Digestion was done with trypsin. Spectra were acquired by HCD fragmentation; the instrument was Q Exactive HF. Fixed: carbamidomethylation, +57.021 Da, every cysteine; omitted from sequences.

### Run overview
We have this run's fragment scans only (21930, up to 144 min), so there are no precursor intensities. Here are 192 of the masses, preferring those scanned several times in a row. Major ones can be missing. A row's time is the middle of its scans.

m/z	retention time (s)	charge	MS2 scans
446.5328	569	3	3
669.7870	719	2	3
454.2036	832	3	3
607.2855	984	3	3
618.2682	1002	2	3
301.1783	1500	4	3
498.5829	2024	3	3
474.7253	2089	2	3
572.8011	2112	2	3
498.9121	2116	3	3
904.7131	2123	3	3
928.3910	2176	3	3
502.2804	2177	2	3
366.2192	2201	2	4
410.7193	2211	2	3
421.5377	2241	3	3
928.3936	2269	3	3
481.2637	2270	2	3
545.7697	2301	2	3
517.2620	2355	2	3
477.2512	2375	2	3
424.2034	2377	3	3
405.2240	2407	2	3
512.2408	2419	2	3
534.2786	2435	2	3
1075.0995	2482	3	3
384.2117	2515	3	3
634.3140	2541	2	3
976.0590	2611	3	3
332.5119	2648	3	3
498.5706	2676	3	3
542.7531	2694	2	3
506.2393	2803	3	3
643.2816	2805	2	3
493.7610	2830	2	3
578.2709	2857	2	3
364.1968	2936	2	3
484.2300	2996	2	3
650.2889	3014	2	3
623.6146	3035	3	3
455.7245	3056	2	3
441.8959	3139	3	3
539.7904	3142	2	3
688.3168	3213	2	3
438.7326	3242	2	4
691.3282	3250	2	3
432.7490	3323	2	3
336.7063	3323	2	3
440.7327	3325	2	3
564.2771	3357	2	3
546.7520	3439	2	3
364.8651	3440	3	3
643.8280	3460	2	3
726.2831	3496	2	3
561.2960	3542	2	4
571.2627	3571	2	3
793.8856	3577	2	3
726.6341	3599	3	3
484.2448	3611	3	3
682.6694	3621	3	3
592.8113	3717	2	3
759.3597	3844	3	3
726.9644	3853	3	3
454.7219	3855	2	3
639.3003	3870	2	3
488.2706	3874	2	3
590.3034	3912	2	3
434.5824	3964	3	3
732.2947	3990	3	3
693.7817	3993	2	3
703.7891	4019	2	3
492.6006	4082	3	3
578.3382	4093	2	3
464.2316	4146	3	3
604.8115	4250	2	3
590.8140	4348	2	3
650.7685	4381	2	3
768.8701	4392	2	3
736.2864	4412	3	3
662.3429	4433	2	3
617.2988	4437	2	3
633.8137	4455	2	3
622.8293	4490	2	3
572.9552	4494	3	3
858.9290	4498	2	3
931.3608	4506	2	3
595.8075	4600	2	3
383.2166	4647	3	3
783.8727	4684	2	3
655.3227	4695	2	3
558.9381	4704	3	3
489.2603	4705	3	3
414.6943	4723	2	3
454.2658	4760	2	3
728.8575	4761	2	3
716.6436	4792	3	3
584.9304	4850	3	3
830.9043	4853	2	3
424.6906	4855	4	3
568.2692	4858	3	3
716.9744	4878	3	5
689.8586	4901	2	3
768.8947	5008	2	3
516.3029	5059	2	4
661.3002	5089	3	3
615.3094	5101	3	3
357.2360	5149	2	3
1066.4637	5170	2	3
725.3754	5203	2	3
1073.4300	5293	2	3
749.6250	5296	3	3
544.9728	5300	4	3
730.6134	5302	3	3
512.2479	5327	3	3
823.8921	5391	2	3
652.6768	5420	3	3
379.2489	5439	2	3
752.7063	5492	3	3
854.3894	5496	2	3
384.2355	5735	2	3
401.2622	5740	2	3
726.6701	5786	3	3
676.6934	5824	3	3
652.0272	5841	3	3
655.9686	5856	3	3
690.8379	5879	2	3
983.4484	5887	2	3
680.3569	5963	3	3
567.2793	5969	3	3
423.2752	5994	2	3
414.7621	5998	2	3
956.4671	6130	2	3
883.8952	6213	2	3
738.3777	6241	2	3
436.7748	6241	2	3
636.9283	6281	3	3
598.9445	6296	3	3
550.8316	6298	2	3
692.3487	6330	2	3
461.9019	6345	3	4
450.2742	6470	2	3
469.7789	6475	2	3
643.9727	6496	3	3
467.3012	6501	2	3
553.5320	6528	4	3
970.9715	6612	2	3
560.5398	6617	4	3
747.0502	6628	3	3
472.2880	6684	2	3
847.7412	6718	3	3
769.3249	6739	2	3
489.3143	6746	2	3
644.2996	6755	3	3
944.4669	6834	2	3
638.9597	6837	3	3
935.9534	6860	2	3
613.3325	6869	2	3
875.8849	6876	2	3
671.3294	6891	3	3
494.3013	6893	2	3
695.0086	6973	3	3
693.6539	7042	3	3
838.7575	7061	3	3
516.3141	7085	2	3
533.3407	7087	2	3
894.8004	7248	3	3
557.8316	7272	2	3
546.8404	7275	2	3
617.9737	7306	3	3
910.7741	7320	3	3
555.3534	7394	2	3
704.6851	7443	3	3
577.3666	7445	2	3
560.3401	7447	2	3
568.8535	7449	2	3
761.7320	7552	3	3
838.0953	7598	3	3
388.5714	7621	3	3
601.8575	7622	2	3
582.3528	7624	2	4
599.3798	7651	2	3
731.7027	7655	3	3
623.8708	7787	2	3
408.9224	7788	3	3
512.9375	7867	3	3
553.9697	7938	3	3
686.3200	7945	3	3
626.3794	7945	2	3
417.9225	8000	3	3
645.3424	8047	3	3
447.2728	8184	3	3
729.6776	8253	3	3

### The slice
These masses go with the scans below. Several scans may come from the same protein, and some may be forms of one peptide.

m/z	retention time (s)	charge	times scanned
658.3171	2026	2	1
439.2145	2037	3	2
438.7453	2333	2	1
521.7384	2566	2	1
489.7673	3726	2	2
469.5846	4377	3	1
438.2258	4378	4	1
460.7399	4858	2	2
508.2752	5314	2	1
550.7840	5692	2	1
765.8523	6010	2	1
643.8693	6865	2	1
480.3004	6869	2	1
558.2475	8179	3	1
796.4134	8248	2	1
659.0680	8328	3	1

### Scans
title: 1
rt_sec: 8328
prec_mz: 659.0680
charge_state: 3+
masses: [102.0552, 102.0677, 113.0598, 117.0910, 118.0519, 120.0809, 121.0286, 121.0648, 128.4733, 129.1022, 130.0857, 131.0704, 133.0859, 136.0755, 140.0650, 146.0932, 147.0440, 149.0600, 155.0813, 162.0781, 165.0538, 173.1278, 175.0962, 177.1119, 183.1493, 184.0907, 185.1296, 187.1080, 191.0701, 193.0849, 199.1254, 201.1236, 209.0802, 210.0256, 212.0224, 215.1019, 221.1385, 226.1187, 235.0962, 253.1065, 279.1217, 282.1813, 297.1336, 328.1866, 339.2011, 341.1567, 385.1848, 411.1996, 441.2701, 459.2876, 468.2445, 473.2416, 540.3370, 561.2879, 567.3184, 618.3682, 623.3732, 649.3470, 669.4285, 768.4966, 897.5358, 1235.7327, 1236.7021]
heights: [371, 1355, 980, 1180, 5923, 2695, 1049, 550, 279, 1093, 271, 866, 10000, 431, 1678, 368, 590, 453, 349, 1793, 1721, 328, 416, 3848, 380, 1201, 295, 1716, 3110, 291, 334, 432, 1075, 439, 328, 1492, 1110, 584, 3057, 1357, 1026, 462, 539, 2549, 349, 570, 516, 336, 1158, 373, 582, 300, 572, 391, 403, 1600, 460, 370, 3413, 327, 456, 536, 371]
Fragment matches:
459.29  y4
669.43  y6 +PL
768.50  y7 +V
897.54  y8 +E
1235.73  y12
618.37  y12^2
215.10  b2 +DV
328.19  b3 +L
441.27  b4 +L
540.34  b5 +V
129.10  y1-H2O
130.09  y1-NH3
623.37  b6-H2O
187.11  a2
226.12  internal PGA
282.18  internal PLA
339.20  internal PGAL
468.24  internal PGALE
102.06  immonium E
Sequences that fit:
1. DVLLVTVPGALEVPLALQK (99%)

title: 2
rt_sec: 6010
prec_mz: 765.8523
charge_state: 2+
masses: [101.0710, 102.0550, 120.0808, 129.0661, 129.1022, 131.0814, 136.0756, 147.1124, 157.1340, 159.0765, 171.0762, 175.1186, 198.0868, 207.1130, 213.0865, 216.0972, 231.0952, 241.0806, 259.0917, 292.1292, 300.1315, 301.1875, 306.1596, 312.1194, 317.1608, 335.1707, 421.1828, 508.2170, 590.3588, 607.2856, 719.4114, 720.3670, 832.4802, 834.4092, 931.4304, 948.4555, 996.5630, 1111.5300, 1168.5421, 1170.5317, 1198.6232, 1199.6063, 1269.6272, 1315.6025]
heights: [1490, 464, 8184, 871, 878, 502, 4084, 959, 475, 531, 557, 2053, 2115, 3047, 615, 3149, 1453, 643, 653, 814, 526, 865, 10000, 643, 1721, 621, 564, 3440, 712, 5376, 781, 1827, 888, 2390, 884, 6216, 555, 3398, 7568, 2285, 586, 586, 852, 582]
Fragment matches:
175.12  y1 +R
306.16  y2 +M
421.18  y3 +D
508.22  y4 +S
607.29  y5 +V
720.37  y6 +L
834.41  y7 +N
948.46  y8 +N
1111.53  y9 +Y
1168.54  y10 +G
1315.60  y11 +F
129.07  b2 +GA
216.10  b3 +S
931.43  y8-NH3
198.09  b3-H2O
101.07  a2
131.08  internal AS-CO
159.08  internal AS
292.13  internal SFG
120.08  immonium F
136.08  immonium Y
Sequences that fit:
1. GASFGYNNLVSDMR (99%)

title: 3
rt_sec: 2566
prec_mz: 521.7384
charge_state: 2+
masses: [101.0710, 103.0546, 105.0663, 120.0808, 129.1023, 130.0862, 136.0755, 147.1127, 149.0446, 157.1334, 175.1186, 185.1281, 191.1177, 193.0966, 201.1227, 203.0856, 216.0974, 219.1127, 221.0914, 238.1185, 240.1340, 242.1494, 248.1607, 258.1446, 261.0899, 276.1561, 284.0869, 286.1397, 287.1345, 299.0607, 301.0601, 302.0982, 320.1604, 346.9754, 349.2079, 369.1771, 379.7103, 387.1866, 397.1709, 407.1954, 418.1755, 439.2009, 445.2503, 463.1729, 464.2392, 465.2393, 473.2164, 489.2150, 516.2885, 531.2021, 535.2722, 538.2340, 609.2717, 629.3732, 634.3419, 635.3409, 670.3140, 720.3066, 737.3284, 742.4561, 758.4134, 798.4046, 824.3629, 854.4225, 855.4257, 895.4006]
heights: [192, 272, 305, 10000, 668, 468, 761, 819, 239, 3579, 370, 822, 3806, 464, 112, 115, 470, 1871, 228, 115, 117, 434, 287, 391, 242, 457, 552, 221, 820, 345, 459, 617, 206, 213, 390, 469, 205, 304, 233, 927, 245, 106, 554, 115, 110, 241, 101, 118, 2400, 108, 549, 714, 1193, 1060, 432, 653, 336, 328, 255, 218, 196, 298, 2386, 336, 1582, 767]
Fragment matches:
147.11  y1 +K
276.16  y2 +E
407.20  y3 +M
538.23  y4 +M
609.27  y5 +A
737.33  y6 +Q
824.36  y7 +S
895.40  y8 +A
219.11  b2 +FA
129.10  y1-H2O
130.09  y1-NH3
258.14  y2-H2O
720.31  y6-NH3
439.20  y8-H2O^2
191.12  a2
203.09  internal AM
216.10  internal SQ
261.09  internal ME
287.13  internal ASQ
418.18  internal SQAM
101.07  immonium Q
120.08  immonium F
Sequences that fit:
1. FASQAMMEK (99%)
Further peaks fit a co-eluting peptide: EGDLIAAQAR, charge 2, m/z 522.28; its peaks: y1 175.12, b3 302.10, y4 445.25, y5 516.29, y6 629.37, y7 742.46

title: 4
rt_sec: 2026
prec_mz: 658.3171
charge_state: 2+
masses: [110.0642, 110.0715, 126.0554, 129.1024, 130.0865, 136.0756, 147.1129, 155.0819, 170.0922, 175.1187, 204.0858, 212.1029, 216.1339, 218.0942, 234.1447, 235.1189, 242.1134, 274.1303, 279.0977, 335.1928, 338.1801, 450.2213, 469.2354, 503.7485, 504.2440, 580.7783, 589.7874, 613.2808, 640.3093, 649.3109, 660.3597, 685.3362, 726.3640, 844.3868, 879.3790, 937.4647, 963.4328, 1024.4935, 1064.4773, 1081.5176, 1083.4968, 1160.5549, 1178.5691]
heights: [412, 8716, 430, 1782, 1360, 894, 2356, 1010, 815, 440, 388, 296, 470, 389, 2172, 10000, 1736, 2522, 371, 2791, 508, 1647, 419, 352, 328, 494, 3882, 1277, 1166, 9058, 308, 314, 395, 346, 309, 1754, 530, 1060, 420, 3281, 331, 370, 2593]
Fragment matches:
147.11  y1 +K
234.14  y2 +S
335.19  y3 +T
450.22  y4 +D
613.28  y5 +Y
726.36  y6 +L
937.46  y8 +PN
469.24  y8^2
1024.49  y9 +S
1081.52  y10 +G
1178.57  y11 +P
589.79  y11^2
235.12  b2 +HP
129.10  y1-H2O
130.09  y1-NH3
216.13  y2-H2O
503.75  y9-H2O^2
1160.55  y11-H2O
580.78  y11-H2O^2
274.13  b3-H2O
685.34  b7-H2O
963.43  b9-H2O
1064.48  b10-H2O
649.31  precursor-H2O^2
155.08  internal PG
212.10  internal PN
242.11  internal PGS
279.10  internal YD
110.07  immonium H
136.08  immonium Y
Sequences that fit:
1. HPGSPNLYDTSK (99%)

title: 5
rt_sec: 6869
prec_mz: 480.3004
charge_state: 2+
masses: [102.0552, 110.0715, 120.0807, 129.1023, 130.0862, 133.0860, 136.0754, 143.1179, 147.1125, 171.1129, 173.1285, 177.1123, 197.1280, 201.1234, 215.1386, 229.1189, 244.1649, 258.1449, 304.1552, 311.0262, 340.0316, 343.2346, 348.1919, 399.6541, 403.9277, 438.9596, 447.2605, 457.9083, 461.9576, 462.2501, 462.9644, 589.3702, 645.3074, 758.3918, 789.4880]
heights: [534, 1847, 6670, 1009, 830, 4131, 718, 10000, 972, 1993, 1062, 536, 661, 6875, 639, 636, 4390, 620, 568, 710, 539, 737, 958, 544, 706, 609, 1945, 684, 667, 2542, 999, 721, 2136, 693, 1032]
Fragment matches:
147.11  y1 +K
244.16  y2 +P
343.23  y3 +V
589.37  y5 +FV
789.49  y7 +SL
171.11  b2 +GI
258.14  b3 +S
129.10  y1-H2O
130.09  y1-NH3
143.12  a2
173.13  internal IS-CO
197.13  internal VP
201.12  internal IS
348.19  internal SLF
447.26  internal SLFV
120.08  immonium F
Sequences that fit:
1. GISLFVVPK (99%)

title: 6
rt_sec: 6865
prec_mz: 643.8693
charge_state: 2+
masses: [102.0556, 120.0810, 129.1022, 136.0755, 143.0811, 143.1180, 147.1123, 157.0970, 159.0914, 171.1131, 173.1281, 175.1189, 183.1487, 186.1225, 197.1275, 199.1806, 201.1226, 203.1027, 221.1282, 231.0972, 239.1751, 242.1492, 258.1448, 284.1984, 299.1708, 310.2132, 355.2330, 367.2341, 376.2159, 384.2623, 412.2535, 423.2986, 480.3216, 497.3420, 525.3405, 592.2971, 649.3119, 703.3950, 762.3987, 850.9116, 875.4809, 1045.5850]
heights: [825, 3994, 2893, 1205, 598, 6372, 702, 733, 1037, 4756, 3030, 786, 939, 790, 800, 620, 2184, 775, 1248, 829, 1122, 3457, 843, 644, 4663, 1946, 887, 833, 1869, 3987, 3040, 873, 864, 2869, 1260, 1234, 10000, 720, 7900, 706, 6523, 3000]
Fragment matches:
147.11  y1 +K
376.22  y3 +TQ
592.30  y5 +SE
649.31  y6 +G
762.40  y7 +L
875.48  y8 +L
1045.59  y10 +GL
171.11  b2 +GL
242.15  b3 +A
299.17  b4 +G
412.25  b5 +L
525.34  b6 +L
129.10  y1-H2O
258.14  y2-NH3
143.12  a2
384.26  a5
497.34  a6
203.10  internal ET-CO
231.10  internal ET
284.20  internal GLL
355.23  internal LAGL
102.06  immonium E
Sequences that fit:
1. GLAGLLLGSETQK (99%)

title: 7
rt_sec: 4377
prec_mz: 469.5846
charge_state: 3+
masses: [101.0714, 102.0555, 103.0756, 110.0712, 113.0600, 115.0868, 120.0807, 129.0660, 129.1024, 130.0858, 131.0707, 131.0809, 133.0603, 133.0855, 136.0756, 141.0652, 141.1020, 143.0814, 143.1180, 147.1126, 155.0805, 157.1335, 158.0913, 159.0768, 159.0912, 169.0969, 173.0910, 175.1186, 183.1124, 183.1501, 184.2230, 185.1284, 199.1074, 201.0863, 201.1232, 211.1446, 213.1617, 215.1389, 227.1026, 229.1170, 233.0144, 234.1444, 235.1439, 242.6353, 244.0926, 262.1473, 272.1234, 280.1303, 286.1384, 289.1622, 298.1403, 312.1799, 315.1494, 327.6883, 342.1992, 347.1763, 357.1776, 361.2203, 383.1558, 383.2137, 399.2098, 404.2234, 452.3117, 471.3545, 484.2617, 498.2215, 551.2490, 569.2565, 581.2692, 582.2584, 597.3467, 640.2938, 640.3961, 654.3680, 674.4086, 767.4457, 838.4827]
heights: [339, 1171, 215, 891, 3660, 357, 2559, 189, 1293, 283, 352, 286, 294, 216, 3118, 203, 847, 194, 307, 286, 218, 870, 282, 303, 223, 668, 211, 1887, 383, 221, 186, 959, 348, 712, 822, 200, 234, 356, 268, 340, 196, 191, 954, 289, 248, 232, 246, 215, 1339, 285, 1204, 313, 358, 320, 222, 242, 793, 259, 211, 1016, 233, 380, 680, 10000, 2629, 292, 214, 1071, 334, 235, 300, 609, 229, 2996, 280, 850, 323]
Fragment matches:
175.12  y1 +R
312.18  y2 +H
383.21  y3 +A
484.26  y4 +T
242.64  y4^2
597.35  y5 +L
654.37  y6 +G
327.69  y6^2
767.45  y7 +L
838.48  y8 +A
169.10  b2 +AP
298.14  b3 +E
569.26  b6 +AAE
640.29  b7 +A
158.09  y1-NH3
280.13  b3-H2O
551.25  b6-H2O
141.10  a2
272.12  internal EAA
498.22  internal PEAAE
102.06  immonium E
110.07  immonium H
Sequences that fit:
1. APEAAEALGLTAHR (99%)

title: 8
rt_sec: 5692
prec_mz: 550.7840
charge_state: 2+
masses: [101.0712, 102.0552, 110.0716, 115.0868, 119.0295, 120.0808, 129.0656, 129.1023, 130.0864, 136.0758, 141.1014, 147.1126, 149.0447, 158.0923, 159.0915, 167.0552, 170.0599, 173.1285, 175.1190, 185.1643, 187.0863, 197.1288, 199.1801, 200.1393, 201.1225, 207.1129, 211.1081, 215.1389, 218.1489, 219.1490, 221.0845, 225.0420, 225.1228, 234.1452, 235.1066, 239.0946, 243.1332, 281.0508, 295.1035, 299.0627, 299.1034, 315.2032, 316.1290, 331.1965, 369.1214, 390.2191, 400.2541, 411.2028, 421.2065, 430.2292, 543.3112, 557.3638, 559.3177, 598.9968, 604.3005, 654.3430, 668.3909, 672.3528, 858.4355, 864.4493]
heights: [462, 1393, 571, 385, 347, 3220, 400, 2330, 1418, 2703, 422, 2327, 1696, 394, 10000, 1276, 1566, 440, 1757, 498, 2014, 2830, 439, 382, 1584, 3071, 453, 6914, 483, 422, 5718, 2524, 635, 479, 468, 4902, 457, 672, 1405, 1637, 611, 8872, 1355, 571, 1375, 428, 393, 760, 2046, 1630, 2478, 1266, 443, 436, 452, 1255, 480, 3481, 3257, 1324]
Fragment matches:
147.11  y1 +K
218.15  y2 +A
315.20  y3 +P
430.23  y4 +D
543.31  y5 +I
672.35  y6 +E
858.44  y7 +W
243.13  b2 +EL
129.10  y1-H2O
130.09  y1-NH3
200.14  y2-H2O
201.12  y2-NH3
654.34  y6-H2O
421.21  y7-NH3^2
225.12  b2-H2O
411.20  b3-H2O
102.06  a1
215.14  a2
316.13  internal WE
159.09  immonium W
Sequences that fit:
1. ELWEIDPAK (99%)

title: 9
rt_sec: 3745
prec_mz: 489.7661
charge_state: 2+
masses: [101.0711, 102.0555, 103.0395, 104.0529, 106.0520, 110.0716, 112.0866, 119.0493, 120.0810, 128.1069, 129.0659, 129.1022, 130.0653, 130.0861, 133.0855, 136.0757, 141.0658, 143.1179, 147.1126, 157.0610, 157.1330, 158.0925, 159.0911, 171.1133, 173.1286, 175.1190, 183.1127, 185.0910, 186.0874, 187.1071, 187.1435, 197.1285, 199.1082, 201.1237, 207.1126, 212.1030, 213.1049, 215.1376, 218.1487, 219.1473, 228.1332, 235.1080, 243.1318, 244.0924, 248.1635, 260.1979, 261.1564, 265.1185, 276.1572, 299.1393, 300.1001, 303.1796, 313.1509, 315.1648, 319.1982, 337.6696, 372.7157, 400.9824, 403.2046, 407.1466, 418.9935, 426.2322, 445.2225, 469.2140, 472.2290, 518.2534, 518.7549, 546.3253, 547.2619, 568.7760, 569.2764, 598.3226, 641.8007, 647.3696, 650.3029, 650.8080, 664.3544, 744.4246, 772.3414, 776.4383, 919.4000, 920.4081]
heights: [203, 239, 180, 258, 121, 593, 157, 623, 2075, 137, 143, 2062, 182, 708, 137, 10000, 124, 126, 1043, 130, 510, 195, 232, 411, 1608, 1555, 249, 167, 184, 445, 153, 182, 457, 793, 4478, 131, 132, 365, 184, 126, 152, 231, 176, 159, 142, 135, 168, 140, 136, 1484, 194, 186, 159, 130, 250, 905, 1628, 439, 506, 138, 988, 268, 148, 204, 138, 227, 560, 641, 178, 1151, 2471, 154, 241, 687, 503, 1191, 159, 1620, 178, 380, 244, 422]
Fragment matches:
147.11  y1 +K
218.15  y2 +A
319.20  y3 +T
546.33  y5 +NL
647.37  y6 +T
744.42  y7 +P
372.72  y7^2
235.11  b2 +SF
129.10  y1-H2O
130.09  y1-NH3
201.12  y2-NH3
207.11  a2
313.15  internal PTN
426.23  internal PTNL
598.32  internal PTNLTA
120.08  immonium F
Sequences that fit:
1. SFPTNLTAK (99%)

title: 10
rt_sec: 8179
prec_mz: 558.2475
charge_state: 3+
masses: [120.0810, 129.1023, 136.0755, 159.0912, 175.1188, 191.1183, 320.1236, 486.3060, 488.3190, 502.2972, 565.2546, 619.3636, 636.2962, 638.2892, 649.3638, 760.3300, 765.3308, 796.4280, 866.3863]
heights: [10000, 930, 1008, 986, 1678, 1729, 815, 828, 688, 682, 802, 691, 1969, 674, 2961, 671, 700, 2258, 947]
Fragment matches:
175.12  y1 +R
565.25  y4 +MMQ
636.30  y5 +A
765.33  y6 +E
866.39  y7 +T
191.12  a2
320.12  internal FGD
120.08  immonium F
159.09  immonium W
Sequences that fit:
1. AFGDWMVTEAMMQR (90%)

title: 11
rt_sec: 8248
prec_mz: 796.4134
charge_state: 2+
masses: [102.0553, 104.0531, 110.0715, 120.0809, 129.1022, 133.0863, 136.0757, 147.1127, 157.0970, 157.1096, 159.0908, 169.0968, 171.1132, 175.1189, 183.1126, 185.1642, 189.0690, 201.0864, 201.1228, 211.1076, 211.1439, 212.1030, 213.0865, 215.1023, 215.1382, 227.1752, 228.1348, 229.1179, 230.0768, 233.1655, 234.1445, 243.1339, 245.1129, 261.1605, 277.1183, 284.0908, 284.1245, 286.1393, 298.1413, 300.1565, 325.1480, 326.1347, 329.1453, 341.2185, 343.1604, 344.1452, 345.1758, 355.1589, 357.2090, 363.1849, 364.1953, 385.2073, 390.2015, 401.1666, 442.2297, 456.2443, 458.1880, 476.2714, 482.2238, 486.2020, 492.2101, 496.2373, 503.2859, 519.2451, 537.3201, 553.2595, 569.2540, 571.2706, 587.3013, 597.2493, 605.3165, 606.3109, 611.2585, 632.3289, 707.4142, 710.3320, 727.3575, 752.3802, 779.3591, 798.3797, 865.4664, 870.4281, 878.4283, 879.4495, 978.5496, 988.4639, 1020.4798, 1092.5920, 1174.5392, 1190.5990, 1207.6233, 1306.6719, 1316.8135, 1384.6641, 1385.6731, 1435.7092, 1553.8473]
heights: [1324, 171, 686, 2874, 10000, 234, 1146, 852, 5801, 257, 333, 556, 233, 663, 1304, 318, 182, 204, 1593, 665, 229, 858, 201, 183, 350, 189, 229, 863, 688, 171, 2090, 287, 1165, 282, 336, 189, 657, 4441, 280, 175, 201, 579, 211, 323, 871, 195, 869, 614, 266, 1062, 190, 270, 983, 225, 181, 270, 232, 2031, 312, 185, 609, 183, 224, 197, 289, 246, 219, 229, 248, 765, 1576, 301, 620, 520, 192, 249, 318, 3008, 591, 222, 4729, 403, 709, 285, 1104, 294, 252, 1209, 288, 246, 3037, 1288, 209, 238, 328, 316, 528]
Fragment matches:
147.11  y1 +K
234.14  y2 +S
363.18  y3 +E
476.27  y4 +L
605.32  y5 +E
752.38  y6 +F
865.47  y7 +L
978.55  y8 +I
1092.59  y9 +N
1207.62  y10 +D
157.10  b2 +GV
286.14  b3 +E
385.21  b4 +V
727.36  b7 +DNI
345.18  y3-H2O
587.30  y5-H2O
1190.60  y10-NH3
482.22  b5-H2O
597.25  b6-NH3
710.33  b7-NH3
129.10  a2
201.12  internal VE-CO
211.11  internal VE-H2O
215.10  internal VD
215.14  internal EL-CO
227.18  internal IL
228.13  internal NI
229.12  internal VE
230.08  internal DN
233.17  internal LF-CO
243.13  internal EL
261.16  internal LF
277.12  internal FE
326.13  internal EVD-H2O
329.15  internal VDN
341.22  internal NIL
343.16  internal DNI
344.15  internal EVD
390.20  internal LFE
442.23  internal VDNI
456.24  internal DNIL
458.19  internal EVDN
503.29  internal ILFE
519.25  internal FELE
102.06  immonium E
120.08  immonium F
Sequences that fit:
1. GVEVDNILFELESK (99%)

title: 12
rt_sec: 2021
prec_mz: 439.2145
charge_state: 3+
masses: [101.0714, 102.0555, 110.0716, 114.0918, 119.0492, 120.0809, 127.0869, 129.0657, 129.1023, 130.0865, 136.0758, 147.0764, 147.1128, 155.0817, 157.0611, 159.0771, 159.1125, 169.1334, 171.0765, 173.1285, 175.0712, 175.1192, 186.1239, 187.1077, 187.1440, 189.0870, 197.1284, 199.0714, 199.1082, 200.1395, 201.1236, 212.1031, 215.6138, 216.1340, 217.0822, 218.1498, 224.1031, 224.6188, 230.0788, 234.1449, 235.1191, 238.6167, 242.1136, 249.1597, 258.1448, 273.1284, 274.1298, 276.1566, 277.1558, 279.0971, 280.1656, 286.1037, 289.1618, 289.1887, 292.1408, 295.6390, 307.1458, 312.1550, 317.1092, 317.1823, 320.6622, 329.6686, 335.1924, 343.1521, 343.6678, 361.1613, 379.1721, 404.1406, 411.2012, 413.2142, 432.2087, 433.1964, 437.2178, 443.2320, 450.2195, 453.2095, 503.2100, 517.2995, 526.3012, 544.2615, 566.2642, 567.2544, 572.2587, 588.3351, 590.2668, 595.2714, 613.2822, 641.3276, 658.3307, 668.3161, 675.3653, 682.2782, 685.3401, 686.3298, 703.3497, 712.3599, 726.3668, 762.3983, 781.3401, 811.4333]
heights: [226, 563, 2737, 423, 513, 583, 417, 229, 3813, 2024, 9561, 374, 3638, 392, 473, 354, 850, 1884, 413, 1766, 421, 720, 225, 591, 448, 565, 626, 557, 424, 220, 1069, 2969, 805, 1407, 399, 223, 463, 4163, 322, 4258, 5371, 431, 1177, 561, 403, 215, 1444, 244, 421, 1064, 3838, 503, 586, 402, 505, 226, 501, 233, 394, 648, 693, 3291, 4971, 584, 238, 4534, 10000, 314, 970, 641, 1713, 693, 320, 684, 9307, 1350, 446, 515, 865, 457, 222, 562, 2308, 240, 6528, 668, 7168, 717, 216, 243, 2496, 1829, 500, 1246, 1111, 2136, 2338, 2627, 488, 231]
The same neutral mass as scan 4, in a different charge state and at about the same time. Recurring here: scan 4's b2, y1, y2, y3, y4, y5 and y6.
Fragment matches:
147.11  y1 +K
234.14  y2 +S
335.19  y3 +T
450.22  y4 +D
613.28  y5 +Y
307.15  y5^2
726.37  y6 +L
235.12  b2 +HP
292.14  b3 +G
379.17  b4 +S
238.62  b5^2 +P
590.27  b6 +N
295.64  b6^2
703.35  b7 +L
129.10  y1-H2O
130.09  y1-NH3
216.13  y2-H2O
317.18  y3-H2O
432.21  y4-H2O
433.20  y4-NH3
595.27  y5-H2O
274.13  b3-H2O
361.16  b4-H2O
572.26  b6-H2O
685.34  b7-H2O
686.33  b7-NH3
343.67  b7-NH3^2
127.09  internal PG-CO
155.08  internal PG
171.08  internal TS-H2O
189.09  internal TS
199.07  internal DT-H2O
212.10  internal PN
217.08  internal DT
224.10  internal PGS-H2O
242.11  internal PGS
249.16  internal LY-CO
277.16  internal LY
279.10  internal YD
453.21  internal PGSPN
110.07  immonium H
136.08  immonium Y
Sequences that fit:
1. HPGSPNLYDTSK (99%)

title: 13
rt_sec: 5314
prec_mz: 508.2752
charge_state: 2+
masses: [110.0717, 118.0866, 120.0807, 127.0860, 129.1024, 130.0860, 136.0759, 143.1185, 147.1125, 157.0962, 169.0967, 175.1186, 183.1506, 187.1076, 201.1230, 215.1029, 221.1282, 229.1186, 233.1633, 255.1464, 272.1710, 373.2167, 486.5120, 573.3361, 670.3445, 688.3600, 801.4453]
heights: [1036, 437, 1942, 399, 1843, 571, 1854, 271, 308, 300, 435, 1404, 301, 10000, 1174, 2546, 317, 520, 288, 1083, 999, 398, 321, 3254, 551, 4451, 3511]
Fragment matches:
175.12  y1 +R
272.17  y2 +P
373.22  y3 +T
573.34  y5 +SL
688.36  y6 +D
801.45  y7 +L
215.10  b2 +DV
255.15  y2-NH3
670.34  y6-H2O
187.11  a2
201.12  internal SL
229.12  internal LD
Sequences that fit:
1. DVLDSLTPR (99%)

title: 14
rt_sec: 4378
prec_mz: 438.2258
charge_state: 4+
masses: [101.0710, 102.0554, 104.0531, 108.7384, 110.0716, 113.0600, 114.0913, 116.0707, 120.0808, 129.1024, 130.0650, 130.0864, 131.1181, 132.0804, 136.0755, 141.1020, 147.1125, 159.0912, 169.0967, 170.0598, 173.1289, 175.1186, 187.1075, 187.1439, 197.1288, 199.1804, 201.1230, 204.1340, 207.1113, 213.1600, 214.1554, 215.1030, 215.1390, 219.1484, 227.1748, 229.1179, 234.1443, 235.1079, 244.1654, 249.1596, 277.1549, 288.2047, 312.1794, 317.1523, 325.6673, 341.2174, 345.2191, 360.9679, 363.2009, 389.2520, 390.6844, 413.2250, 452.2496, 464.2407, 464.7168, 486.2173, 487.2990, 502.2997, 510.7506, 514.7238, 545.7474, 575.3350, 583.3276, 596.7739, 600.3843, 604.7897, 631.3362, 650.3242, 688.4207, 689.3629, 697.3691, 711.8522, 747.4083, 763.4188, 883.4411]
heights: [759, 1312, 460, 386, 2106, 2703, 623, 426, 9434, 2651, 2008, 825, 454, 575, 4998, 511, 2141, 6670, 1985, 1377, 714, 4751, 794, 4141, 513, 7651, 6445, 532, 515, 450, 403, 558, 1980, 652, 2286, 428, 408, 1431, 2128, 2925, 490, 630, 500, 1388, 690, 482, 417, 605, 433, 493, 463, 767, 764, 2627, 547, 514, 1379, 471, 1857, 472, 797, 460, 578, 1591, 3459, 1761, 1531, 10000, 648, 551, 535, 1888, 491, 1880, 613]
Fragment matches:
175.12  y1 +R
312.18  y2 +H
413.23  y3 +T
583.33  y5 +GL
697.37  y6 +N
883.44  y8 +DA
510.75  y9^2 +H
604.79  y11^2 +ST
711.85  y13^2 +TL
215.10  b2 +VD
187.11  a2
110.07  immonium H
Sequences that fit:
1. VDITLSTHDANGLTHR (90%)

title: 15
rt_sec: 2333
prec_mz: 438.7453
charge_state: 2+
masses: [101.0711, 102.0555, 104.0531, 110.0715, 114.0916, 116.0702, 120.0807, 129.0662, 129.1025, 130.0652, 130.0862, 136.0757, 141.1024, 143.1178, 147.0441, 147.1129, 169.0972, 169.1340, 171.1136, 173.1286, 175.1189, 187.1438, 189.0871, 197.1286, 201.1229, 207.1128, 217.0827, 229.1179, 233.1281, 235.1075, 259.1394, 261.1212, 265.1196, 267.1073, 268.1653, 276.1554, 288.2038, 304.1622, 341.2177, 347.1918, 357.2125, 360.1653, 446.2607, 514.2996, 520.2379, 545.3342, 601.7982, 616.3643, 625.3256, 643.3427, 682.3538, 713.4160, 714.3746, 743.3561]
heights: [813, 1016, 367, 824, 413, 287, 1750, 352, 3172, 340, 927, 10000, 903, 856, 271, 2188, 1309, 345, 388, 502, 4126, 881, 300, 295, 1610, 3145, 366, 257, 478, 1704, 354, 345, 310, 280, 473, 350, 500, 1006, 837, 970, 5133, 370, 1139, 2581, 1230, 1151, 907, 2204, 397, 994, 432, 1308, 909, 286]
Fragment matches:
147.11  y1 +K
276.16  y2 +E
347.19  y3 +A
446.26  y4 +V
545.33  y5 +V
616.36  y6 +A
713.42  y7 +P
357.21  y7^2
261.12  b2 +YP
129.10  y1-H2O
130.09  y1-NH3
233.13  a2
304.16  a3
141.10  internal PA-CO
143.12  internal AV-CO
169.10  internal PA
171.11  internal AV
268.17  internal PAV
341.22  internal AVVA
102.06  immonium E
136.08  immonium Y
Sequences that fit:
1. YPAVVAEK (99%)

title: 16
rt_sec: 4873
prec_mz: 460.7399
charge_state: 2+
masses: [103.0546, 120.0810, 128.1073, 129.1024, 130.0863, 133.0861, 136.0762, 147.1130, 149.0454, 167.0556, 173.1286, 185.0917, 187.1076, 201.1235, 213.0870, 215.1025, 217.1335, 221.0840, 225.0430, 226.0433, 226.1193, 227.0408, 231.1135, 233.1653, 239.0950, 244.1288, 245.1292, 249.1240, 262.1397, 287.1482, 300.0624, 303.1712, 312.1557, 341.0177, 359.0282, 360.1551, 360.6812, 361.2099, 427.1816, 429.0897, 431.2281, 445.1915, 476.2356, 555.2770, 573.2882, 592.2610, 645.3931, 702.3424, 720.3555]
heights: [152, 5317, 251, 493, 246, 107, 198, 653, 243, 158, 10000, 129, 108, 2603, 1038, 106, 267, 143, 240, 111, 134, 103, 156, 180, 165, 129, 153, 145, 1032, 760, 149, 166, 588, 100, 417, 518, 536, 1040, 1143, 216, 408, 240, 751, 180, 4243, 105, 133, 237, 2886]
Fragment matches:
147.11  y1 +K
262.14  y2 +D
361.21  y3 +V
476.24  y4 +D
573.29  y5 +P
287.15  y5^2
720.36  y6 +F
360.68  y6^2
201.12  b2 +SL
129.10  y1-H2O
130.09  y1-NH3
244.13  y2-H2O
555.28  y5-H2O
702.34  y6-H2O
173.13  a2
185.09  internal PD-CO
187.11  internal DV-CO
213.09  internal PD
215.10  internal DV
217.13  internal FP-CO
245.13  internal FP
312.16  internal PDV
360.16  internal FPD
427.18  internal PDVD
120.08  immonium F
Sequences that fit:
1. SLFPDVDK (99%)

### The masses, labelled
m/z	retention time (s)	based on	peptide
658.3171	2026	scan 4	HPGSPNLYDTSK
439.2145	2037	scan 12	HPGSPNLYDTSK
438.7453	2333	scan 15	YPAVVAEK
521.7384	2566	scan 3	FASQAMMEK
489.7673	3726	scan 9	SFPTNLTAK
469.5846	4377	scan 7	APEAAEALGLTAHR
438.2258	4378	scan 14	VDITLSTHDANGLTHR
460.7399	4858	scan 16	SLFPDVDK
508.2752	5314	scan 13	DVLDSLTPR
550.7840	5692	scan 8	ELWEIDPAK
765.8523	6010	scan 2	GASFGYNNLVSDMR
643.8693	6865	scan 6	GLAGLLLGSETQK
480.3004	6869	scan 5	GISLFVVPK
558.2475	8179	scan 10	AFGDWMVTEAMMQR
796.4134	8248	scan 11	GVEVDNILFELESK
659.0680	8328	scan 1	DVLLVTVPGALEVPLALQK